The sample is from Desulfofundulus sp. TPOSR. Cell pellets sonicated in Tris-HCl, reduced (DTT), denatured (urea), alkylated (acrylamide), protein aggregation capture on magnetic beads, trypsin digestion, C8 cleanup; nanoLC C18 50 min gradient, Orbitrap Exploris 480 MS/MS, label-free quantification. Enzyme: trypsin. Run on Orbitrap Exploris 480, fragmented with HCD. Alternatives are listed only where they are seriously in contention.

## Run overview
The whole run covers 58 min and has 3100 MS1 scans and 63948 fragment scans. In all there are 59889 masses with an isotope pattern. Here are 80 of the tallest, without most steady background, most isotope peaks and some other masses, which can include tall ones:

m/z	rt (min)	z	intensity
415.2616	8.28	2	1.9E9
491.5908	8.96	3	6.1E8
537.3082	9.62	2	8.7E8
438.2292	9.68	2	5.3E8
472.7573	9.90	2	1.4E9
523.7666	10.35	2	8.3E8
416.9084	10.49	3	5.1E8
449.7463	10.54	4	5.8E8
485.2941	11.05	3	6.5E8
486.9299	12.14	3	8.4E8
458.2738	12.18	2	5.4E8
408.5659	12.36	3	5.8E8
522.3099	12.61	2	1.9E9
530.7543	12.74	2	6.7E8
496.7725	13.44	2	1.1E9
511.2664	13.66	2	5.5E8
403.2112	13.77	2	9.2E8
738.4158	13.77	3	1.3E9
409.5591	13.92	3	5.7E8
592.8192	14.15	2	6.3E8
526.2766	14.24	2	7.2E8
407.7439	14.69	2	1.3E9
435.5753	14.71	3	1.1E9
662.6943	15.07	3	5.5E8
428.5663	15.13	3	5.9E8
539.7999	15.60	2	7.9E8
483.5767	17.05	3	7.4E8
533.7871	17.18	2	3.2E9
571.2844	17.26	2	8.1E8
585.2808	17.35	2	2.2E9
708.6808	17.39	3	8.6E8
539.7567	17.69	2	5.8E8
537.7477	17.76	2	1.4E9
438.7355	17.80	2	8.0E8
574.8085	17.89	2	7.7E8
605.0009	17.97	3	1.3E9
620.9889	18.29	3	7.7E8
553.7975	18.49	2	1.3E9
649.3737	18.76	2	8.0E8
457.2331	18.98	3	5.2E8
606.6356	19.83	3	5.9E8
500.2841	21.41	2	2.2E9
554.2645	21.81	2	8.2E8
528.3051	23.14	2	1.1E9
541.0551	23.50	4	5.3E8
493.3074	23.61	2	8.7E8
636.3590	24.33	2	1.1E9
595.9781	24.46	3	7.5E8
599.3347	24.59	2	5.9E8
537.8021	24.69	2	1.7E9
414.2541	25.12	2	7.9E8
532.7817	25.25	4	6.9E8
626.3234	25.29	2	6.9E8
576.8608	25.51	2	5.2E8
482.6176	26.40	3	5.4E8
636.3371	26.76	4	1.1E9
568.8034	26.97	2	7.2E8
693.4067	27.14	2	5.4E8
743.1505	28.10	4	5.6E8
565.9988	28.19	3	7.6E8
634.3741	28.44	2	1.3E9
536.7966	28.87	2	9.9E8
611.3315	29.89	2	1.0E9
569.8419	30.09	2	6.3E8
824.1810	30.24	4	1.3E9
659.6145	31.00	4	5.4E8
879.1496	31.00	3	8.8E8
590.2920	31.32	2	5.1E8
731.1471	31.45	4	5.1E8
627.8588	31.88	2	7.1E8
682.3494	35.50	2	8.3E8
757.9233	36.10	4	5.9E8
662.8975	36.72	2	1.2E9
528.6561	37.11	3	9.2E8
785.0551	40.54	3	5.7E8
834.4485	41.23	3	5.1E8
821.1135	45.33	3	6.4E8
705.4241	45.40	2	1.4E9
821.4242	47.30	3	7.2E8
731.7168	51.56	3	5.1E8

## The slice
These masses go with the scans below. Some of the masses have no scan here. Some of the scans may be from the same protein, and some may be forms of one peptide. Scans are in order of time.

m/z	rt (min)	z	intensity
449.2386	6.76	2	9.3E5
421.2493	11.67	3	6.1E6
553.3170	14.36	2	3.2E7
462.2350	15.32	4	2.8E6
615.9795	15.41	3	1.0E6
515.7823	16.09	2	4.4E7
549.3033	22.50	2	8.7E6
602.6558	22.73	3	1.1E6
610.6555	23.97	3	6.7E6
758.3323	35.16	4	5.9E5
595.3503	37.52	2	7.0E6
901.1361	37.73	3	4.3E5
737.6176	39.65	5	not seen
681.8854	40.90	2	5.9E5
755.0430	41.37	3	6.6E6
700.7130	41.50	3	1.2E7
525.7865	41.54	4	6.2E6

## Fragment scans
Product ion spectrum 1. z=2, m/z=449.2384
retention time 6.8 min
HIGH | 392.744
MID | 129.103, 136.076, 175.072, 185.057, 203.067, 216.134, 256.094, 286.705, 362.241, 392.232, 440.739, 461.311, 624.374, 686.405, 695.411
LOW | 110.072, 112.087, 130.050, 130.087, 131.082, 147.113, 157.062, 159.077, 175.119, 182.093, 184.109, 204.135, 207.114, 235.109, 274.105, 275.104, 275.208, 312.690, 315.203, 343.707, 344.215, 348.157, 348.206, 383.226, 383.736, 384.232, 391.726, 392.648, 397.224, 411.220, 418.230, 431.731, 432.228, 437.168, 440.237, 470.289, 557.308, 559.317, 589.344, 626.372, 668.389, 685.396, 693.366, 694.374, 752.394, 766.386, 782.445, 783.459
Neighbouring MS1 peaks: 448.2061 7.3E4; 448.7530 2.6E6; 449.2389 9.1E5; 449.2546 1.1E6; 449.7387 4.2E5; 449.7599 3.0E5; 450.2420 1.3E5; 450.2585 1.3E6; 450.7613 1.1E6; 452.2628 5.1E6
Fragment matches: 147.113 y1, 275.208 y2, 362.241 y3, 461.311 y4, 624.374 y5, 312.690 y5 2+, 695.411 y6, 348.206 y6 2+, 782.445 y7, 391.726 y7 2+, 203.067 b2, 274.105 b3, 437.168 b4, 129.103 y1-H2O, 130.087 y1-NH3, 185.057 b2-H2O, 256.094 b3-H2O, 175.072 a2, 440.237 prec-H2O 2+, 315.203 int. VSK, 136.076 imm Y
Best match: DSAYVSKK
How sure: near certain, 99%
Also possible: n/a

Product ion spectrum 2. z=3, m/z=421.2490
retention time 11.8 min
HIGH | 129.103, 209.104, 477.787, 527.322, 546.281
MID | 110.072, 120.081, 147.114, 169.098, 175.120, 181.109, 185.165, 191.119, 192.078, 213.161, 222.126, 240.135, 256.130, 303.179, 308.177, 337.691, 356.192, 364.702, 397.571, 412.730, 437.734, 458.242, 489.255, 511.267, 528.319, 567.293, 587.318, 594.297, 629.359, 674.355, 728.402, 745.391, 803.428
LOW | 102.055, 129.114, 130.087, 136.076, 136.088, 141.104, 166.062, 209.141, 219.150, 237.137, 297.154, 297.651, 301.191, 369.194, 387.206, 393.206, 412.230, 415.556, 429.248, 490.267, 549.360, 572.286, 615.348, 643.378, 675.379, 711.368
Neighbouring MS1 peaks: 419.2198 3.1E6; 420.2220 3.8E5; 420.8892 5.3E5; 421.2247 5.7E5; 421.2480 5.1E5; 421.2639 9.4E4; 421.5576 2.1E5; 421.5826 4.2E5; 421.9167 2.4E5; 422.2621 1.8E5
Fragment matches: 175.120 y1, 728.402 y5, 364.702 y5 2+, 477.787 y7 2+, 527.322 y8 2+, 397.571 y9 3+, 209.104 b2, 711.368 y5-NH3, 356.192 y5-NH3 2+, 412.730 y6-NH3 2+, 181.109 a2, 511.267 int. LPYH, 110.072 imm H, 129.114 imm R, 136.076 imm Y
Best match: AHVILPYHRR
How sure: likely, 75%
Also possible: another sequence or form [long shot, 25%]

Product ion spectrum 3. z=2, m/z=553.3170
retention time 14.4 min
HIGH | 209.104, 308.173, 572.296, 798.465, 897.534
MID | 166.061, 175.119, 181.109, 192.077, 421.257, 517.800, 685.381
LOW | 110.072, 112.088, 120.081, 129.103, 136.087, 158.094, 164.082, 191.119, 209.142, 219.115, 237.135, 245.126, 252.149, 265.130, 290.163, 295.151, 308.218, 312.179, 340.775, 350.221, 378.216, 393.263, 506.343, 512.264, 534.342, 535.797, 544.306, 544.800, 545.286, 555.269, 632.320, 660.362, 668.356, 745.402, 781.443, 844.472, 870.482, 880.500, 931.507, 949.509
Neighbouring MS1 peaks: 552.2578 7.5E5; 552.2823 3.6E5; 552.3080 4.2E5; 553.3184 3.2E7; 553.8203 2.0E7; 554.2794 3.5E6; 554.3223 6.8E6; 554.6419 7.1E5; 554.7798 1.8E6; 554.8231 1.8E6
Fragment matches: 175.119 y1, 312.179 y2, 572.296 y4, 685.381 y5, 798.465 y6, 897.534 y7, 517.800 y8 2+, 209.104 b2, 308.173 b3, 421.257 b4, 534.342 b5, 158.094 y1-NH3, 295.151 y2-NH3, 555.269 y4-NH3, 668.356 y5-NH3, 781.443 y6-NH3, 880.500 y7-NH3, 290.163 b3-H2O, 181.109 a2, 393.263 a4, 506.343 a5, 544.800 prec-NH3 2+, 209.142 int. HV-CO, 237.135 int. HV, 350.221 int. HVI, 110.072 imm H, 112.088 imm R-NH3
Best match: AHVILPYHR
How sure: near certain, 99%
Also possible: n/a

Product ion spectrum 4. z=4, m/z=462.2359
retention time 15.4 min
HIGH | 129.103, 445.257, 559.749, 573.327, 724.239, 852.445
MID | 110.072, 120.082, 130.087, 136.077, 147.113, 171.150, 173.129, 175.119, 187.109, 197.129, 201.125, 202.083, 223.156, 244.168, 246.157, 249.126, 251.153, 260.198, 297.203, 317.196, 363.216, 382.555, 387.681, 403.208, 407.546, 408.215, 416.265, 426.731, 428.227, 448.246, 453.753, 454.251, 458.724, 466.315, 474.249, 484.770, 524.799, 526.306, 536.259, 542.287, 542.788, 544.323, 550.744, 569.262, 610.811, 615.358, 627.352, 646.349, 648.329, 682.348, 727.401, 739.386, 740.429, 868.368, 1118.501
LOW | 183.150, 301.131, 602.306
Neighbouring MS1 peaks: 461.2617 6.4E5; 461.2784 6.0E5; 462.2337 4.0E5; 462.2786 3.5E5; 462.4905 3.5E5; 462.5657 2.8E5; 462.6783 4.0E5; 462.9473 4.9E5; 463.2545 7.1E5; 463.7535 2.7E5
Fragment matches: 175.119 y1, 246.157 y2, 317.196 y3, 445.257 y4, 544.323 y5, 615.358 y6, 251.153 b2, 387.681 b7 2+, 458.724 b9 2+, 1118.501 b11, 559.749 b11 2+, 428.227 y4-NH3, 550.744 b11-H2O 2+, 223.156 a2, 110.072 imm H
Best match: HIAADHEAASDLAVQAAR
How sure: near certain, 99%
Also possible: n/a

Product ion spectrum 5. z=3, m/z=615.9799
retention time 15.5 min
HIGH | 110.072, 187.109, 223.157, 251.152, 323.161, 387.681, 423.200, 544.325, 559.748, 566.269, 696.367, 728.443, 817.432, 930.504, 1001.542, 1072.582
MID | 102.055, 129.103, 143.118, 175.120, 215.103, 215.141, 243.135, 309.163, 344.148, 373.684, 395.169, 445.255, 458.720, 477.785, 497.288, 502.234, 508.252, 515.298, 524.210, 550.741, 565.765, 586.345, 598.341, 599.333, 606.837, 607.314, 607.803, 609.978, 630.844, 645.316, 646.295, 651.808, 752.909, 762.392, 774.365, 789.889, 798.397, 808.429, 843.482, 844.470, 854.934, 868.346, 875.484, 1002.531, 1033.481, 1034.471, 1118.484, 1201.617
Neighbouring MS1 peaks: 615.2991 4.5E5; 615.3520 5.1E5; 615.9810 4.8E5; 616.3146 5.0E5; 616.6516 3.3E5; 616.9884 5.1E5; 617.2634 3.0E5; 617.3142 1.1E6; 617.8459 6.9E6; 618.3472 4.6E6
Same neutral mass as scan 4, in a different charge state and at about the same time. The peaks in common include scan 4's b2, b7 2+, b9 2+, b11, b11 2+, y1, y4 and y5.
Fragment matches: 175.120 y1, 445.255 y4, 544.325 y5, 728.443 y7, 843.482 y8, 930.504 y9, 1001.542 y10, 1072.582 y11, 1201.617 y12, 798.397 y16 2+, 854.934 y17 2+, 251.152 b2, 508.252 b5, 645.316 b6, 323.161 b6 2+, 774.365 b7, 387.681 b7 2+, 423.200 b8 2+, 458.720 b9 2+, 502.234 b10 2+, 1118.484 b11, 559.748 b11 2+, 651.808 b13 2+, 598.341 y6-NH3, 789.889 y16-NH3 2+, 550.741 b11-H2O 2+, 223.157 a2, 609.978 prec-H2O 3+, 395.169 int. AADH, 102.055 imm E, 110.072 imm H
Best match: HIAADHEAASDLAVQAAR
How sure: near certain, 99%
Also possible: n/a

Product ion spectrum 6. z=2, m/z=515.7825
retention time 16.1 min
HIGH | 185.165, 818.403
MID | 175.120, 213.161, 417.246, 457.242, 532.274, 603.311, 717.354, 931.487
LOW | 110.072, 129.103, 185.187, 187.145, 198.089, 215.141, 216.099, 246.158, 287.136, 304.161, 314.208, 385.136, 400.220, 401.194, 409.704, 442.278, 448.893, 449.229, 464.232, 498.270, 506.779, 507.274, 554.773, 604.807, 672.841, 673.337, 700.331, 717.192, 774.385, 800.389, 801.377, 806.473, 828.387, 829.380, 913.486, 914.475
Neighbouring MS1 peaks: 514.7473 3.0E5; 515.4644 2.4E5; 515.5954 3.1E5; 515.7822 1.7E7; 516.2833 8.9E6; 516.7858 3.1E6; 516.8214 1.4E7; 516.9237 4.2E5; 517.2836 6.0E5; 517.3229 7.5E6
Fragment matches: 175.120 y1, 304.161 y2, 417.246 y3, 532.274 y4, 603.311 y5, 717.354 y6, 818.403 y7, 409.704 y7 2+, 931.487 y8, 213.161 b2, 314.208 b3, 287.136 y2-NH3, 400.220 y3-NH3, 700.331 y6-NH3, 800.389 y7-H2O, 801.377 y7-NH3, 401.194 y7-NH3 2+, 457.242 y8-H2O 2+, 185.165 a2, 506.779 prec-H2O 2+, 187.145 int. LT-CO, 198.089 int. TN-H2O, 215.141 int. LT, 216.099 int. TN
Best match: VLTNADLER
How sure: near certain, 99%
Also possible: n/a

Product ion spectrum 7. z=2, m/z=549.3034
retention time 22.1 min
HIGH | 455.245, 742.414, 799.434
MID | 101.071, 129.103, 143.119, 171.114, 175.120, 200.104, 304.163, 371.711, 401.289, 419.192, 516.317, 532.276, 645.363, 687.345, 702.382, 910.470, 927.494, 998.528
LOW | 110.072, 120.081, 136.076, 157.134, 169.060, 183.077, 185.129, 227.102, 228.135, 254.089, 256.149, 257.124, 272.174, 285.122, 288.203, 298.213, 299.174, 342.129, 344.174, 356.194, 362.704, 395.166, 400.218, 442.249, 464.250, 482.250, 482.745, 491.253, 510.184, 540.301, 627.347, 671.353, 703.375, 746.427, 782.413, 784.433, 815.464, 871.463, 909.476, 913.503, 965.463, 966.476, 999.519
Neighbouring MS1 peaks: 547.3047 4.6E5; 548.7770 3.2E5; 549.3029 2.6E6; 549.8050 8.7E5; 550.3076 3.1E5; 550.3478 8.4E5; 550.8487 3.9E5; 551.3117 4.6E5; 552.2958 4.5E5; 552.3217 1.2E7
Fragment matches: 175.120 y1, 288.203 y2, 401.289 y3, 516.317 y4, 645.363 y5, 742.414 y6, 371.711 y6 2+, 799.434 y7, 400.218 y7 2+, 927.494 y8, 464.250 y8 2+, 998.528 y9, 171.114 b2, 299.174 b3, 356.194 b4, 627.347 y5-H2O, 362.704 y6-H2O 2+, 782.413 y7-NH3, 909.476 y8-H2O, 910.470 y8-NH3, 455.245 y8-H2O 2+, 491.253 y9-NH3 2+, 143.119 a2, 540.301 prec-H2O 2+, 200.104 int. AQ, 227.102 int. PE, 257.124 int. AQG, 342.129 int. PED, 101.071 imm Q
Best match: VAQGPEDLIR
How sure: near certain, 99%
Also possible: n/a

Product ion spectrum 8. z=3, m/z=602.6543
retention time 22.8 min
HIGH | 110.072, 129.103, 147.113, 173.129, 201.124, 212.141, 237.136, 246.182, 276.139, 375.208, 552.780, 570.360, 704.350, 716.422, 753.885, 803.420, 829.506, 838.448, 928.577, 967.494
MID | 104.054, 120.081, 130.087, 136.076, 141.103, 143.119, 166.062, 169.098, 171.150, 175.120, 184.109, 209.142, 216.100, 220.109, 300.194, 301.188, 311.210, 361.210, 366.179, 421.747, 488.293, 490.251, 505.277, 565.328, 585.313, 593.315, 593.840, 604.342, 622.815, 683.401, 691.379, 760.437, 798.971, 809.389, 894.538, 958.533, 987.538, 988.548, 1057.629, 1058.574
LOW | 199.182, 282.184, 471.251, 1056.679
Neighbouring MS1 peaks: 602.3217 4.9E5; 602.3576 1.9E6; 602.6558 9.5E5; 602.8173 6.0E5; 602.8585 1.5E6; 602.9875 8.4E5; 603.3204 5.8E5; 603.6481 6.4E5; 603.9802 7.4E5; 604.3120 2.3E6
Fragment matches: 175.120 y1, 421.747 y7 2+, 622.815 y11 2+, 704.350 y12 2+, 753.885 y13 2+, 803.420 y14 2+, 201.124 b2, 300.194 b3, 282.184 b3-H2O, 173.129 a2, 136.076 imm Y
Best match: TVVVYSEADRDSLPVR
How sure: very likely, 90%
Also possible: n/a

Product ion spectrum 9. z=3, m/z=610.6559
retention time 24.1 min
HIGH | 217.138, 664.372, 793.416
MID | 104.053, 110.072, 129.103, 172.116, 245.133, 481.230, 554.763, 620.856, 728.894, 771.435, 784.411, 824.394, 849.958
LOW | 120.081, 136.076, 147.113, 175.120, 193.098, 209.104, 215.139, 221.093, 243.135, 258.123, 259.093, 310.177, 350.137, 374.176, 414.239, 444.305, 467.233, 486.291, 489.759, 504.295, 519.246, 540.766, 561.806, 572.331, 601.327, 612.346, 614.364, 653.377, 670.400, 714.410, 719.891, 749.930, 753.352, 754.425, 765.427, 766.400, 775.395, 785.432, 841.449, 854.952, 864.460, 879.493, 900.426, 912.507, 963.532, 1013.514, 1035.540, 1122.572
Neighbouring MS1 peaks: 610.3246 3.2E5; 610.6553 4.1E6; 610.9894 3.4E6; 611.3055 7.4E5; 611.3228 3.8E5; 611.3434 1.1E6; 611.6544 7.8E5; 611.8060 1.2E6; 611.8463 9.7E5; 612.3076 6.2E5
Fragment matches: 175.120 y1, 444.305 y3, 670.400 y5, 572.331 y10 2+, 620.856 y11 2+, 664.372 y12 2+, 728.894 y13 2+, 793.416 y14 2+, 849.958 y15 2+, 245.133 b2, 374.176 b3, 653.377 y5-NH3, 754.425 y6-NH3, 612.346 y11-NH3 2+, 719.891 y13-H2O 2+, 784.411 y14-H2O 2+, 841.449 y15-NH3 2+, 217.138 a2, 215.139 int. LT, 243.135 int. IE, 259.093 int. EE, 104.053 imm M
Best match: MIEESPSTALTPELRR
How sure: near certain, 99%
Also possible: n/a

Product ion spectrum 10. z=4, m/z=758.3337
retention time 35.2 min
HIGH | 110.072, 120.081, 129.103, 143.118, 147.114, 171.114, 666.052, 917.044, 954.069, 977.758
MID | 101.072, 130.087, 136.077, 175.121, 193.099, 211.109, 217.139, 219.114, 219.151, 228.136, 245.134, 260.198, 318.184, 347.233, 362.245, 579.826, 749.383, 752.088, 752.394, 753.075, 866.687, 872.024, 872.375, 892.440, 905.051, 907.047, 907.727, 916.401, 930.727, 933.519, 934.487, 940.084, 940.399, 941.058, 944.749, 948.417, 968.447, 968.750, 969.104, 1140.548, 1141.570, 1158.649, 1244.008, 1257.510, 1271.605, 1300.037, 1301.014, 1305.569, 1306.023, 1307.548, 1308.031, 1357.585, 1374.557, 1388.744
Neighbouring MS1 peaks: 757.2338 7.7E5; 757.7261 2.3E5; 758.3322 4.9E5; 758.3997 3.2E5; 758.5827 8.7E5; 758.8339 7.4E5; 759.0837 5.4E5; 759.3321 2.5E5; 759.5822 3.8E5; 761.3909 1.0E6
Fragment matches: nothing assigned
Best match: not identified

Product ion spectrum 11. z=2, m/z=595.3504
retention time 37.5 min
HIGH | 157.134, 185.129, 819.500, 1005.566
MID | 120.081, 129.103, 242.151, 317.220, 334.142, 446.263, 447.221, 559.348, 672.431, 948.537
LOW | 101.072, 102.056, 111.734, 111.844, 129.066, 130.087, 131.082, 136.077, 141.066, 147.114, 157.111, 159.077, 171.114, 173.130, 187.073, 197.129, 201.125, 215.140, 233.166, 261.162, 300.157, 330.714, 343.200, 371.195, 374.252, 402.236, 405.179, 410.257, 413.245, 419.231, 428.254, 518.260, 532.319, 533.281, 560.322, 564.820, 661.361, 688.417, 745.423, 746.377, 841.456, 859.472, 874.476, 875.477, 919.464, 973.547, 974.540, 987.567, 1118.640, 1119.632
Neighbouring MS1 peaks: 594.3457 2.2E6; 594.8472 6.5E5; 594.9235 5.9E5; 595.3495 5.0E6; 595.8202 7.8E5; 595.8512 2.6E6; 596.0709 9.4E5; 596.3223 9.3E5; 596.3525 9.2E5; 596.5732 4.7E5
Fragment matches: 147.114 y1, 317.220 y3, 446.263 y4, 559.348 y5, 672.431 y6, 819.500 y7, 410.257 y7 2+, 948.537 y8, 1005.566 y9, 1118.640 y10, 185.129 b2, 242.151 b3, 371.195 b4, 518.260 b5, 129.103 y1-H2O, 130.087 y1-NH3, 428.254 y4-H2O, 157.134 a2, 343.200 a4, 159.077 int. GE-CO, 171.114 int. LG, 187.073 int. GE, 233.166 int. FI-CO, 261.162 int. FI, 300.157 int. LGE, 334.142 int. GEF, 102.056 imm E, 120.081 imm F
Best match: ALGEFIIEGIK
How sure: near certain, 99%
Also possible: n/a

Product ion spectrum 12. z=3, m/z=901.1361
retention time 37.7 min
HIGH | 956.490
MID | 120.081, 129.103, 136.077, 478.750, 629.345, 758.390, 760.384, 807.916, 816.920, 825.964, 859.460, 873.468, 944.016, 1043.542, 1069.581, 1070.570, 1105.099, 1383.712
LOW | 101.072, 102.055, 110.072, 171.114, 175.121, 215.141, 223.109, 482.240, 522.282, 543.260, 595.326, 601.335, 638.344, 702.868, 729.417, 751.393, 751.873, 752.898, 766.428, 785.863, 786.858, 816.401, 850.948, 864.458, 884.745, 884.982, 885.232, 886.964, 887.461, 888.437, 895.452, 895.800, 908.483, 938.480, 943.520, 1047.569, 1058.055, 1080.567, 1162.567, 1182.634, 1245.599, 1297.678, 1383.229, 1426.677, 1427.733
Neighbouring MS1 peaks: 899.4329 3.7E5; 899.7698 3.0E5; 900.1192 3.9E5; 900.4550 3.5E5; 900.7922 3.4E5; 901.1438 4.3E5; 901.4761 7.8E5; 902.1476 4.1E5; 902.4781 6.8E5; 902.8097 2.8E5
Fragment matches: 175.121 y1, 482.240 y4, 595.326 y5, 956.490 y8, 478.750 y8 2+, 1069.581 y9, 1297.678 y11, 543.260 b4, 758.390 b6, 638.344 b10 2+, 702.868 b11 2+, 760.384 b12 2+, 816.920 b13 2+, 873.468 b14 2+, 938.480 y8-H2O, 629.345 b10-H2O 2+, 751.873 b12-NH3 2+, 807.916 b13-H2O 2+, 864.458 b14-H2O 2+, 102.055 a1, 215.141 a2, 895.452 prec-NH3 3+, 110.072 imm H, 120.081 imm F, 136.077 imm Y
Best match: EIYHSKEFKLEDILPTYLSYGR
How sure: near certain, 99%
Also possible: n/a

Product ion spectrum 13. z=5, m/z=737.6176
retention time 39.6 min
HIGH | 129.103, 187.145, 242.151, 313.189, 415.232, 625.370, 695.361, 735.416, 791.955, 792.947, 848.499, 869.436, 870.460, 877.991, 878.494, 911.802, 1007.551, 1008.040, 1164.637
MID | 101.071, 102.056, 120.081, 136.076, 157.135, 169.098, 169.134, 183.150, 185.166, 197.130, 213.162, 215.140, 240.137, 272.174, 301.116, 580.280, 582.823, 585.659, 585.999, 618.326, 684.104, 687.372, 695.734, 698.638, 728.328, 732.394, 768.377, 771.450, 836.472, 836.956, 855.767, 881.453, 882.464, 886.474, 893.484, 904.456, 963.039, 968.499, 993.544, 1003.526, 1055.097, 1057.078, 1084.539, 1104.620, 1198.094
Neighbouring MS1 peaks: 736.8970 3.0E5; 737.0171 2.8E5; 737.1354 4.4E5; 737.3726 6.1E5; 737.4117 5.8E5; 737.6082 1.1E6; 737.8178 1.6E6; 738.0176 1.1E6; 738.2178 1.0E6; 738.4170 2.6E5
Fragment matches: nothing assigned
Best match: unassigned

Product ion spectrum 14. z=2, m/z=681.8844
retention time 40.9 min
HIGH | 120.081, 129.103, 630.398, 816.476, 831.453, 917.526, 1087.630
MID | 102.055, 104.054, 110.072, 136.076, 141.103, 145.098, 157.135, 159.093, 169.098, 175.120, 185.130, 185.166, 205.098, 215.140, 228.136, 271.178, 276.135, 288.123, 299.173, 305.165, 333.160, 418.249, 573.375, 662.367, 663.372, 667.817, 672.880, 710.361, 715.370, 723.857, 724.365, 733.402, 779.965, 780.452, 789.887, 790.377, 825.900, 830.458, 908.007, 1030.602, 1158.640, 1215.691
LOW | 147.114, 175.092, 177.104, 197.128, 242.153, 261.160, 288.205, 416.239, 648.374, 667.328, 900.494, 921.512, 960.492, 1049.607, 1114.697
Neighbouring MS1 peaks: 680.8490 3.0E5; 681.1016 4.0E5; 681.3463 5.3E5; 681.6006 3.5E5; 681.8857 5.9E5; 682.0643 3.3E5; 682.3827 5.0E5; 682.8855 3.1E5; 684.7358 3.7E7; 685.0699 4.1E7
Fragment matches: 175.120 y1, 288.205 y2, 573.375 y5, 630.398 y6, 816.476 y7, 917.526 y8, 1030.602 y9, 1087.630 y10, 1215.691 y12, 205.098 b2, 276.135 b3, 333.160 b4, 271.178 y2-NH3, 900.494 y8-NH3, 177.104 a2, 305.165 a4, 672.880 prec-H2O 2+, 197.128 int. LT-H2O, 215.140 int. LT, 242.153 int. AGL, 299.173 int. GAGL, 120.081 imm F, 159.093 imm W
Best match: FGAGLTWGATLLR
How sure: near certain, 99%
Also possible: n/a

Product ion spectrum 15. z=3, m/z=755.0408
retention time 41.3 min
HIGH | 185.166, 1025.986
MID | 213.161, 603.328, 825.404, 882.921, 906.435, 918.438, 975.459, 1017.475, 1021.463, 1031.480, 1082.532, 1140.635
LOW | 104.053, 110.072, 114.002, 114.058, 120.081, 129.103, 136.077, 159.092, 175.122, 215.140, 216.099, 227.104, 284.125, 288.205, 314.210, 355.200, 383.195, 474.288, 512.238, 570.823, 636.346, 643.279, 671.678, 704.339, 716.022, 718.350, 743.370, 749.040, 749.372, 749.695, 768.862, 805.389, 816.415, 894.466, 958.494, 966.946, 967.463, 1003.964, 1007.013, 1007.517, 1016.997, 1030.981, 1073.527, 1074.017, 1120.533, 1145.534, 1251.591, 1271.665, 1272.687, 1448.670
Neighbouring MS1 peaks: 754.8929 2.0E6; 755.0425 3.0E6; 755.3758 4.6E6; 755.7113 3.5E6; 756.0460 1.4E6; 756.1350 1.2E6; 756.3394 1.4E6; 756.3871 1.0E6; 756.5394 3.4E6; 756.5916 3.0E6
Relative to scan 6, the neutral mass is about 1232.55 Da heavier. Shared peaks include that scan's b2, b3 and y1. Shifted by that mass, divided by the ion's charge: that scan's y7 2+ to 1025.986 (y17 2+ here).
Fragment matches: 175.122 y1, 288.205 y2, 474.288 y3, 603.328 y4, 718.350 y5, 805.389 y6, 906.435 y7, 1021.463 y8, 1120.533 y9, 704.339 y11 2+, 768.862 y12 2+, 825.404 y13 2+, 882.921 y14 2+, 918.438 y15 2+, 975.459 y16 2+, 1025.986 y17 2+, 1082.532 y18 2+, 213.161 b2, 314.210 b3, 966.946 y16-NH3 2+, 1017.475 y17-NH3 2+, 1073.527 y18-H2O 2+, 1074.017 y18-NH3 2+, 185.166 a2, 749.040 prec-H2O 3+, 749.372 prec-NH3 3+, 215.140 int. LT, 216.099 int. TN, 104.053 imm M, 159.092 imm W
Best match: VLTNADLERMVDTSDEWIR
How sure: near certain, 99%
Also possible: n/a

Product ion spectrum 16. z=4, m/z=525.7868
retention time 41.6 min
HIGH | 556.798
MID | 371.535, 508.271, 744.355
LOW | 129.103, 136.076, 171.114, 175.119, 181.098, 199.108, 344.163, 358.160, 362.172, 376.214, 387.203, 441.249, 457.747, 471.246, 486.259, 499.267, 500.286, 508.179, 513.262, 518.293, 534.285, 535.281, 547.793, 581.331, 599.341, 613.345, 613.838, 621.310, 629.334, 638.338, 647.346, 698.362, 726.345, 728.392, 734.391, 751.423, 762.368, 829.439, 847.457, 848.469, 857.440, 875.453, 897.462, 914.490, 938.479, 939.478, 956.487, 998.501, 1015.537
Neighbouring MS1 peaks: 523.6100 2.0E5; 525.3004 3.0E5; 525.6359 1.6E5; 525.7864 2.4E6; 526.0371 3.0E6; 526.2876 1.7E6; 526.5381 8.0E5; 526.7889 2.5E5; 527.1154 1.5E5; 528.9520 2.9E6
Fragment matches: 175.119 y1, 638.338 y5, 751.423 y6, 376.214 y6 2+, 914.490 y7, 457.747 y7 2+, 1015.537 y8, 508.271 y8 2+, 556.798 y9 2+, 371.535 y9 3+, 613.345 y10 2+, 518.293 b4, 647.346 b5, 762.368 b6, 875.453 b7, 534.285 y4-NH3, 621.310 y5-NH3, 734.391 y6-NH3, 897.462 y7-NH3, 998.501 y8-NH3, 499.267 y8-H2O 2+, 547.793 y9-H2O 2+, 387.203 b3-H2O, 500.286 b4-H2O, 629.334 b5-H2O, 744.355 b6-H2O, 857.440 b7-H2O, 486.259 b8-NH3 2+, 847.457 a7, 171.114 int. PT-CO, 181.098 int. PT-H2O, 199.108 int. PT, 344.163 int. PTY-H2O, 358.160 int. LED, 362.172 int. PTY, 471.246 int. LEDI, 136.076 imm Y
Best match: EFKLEDILPTYLSYGRR
How sure: near certain, 99%
Also possible: n/a

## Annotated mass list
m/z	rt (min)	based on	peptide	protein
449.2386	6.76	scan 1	DSAYVSKK	Putative 3-methyladenine DNA glycosylase (A0A1M6F6G6)
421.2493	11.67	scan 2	AHVILPYHRR (uncertain)	purA, if the peptide is right
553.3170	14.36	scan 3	AHVILPYHR	purA
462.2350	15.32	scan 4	HIAADHEAASDLAVQAAR	fabH
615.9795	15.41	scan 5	HIAADHEAASDLAVQAAR	fabH
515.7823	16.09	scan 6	VLTNADLER	fabH
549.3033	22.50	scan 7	VAQGPEDLIR	Biotin carboxylase (A0A1M6GLE0)
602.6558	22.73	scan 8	TVVVYSEADRDSLPVR	Biotin carboxylase (A0A1M6GLE0)
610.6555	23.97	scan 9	MIEESPSTALTPELRR	Biotin carboxylase (A0A1M6GLE0)
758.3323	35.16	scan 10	not assigned	-
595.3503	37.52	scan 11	ALGEFIIEGIK	Biotin carboxylase (A0A1M6GLE0)
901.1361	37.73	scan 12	EIYHSKEFKLEDILPTYLSYGR	purA
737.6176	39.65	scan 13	not assigned	-
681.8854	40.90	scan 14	FGAGLTWGATLLR	fabH
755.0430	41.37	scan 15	VLTNADLERMVDTSDEWIR	fabH
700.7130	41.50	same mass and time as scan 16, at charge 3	EFKLEDILPTYLSYGRR	purA
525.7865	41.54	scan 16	EFKLEDILPTYLSYGRR	purA

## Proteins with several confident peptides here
- Scans 3, 12 and 16: 3 peptides of Adenylosuccinate synthetase (purA, A0A1M6D4E7, Desulfofundulus thermosubterraneus). These scans cover residues 102-110 and 173-195 of its 427 residues. Scan 2 may belong here too.
- Scans 4, 5, 6, 14 and 15: 4 peptides of Beta-ketoacyl-[acyl-carrier-protein] synthase III (fabH, A0A1M6ELZ2, Desulfofundulus thermosubterraneus). These scans cover residues 21-39, 48-65 and 317-329 of its 351 residues.
- Scans 7, 8, 9 and 11: 4 peptides of Biotin carboxylase (SAMN02745219_01776, A0A1M6GLE0, Desulfofundulus thermosubterraneus). These scans cover residues 28-43, 170-179, 238-253 and 406-416 of its 448 residues.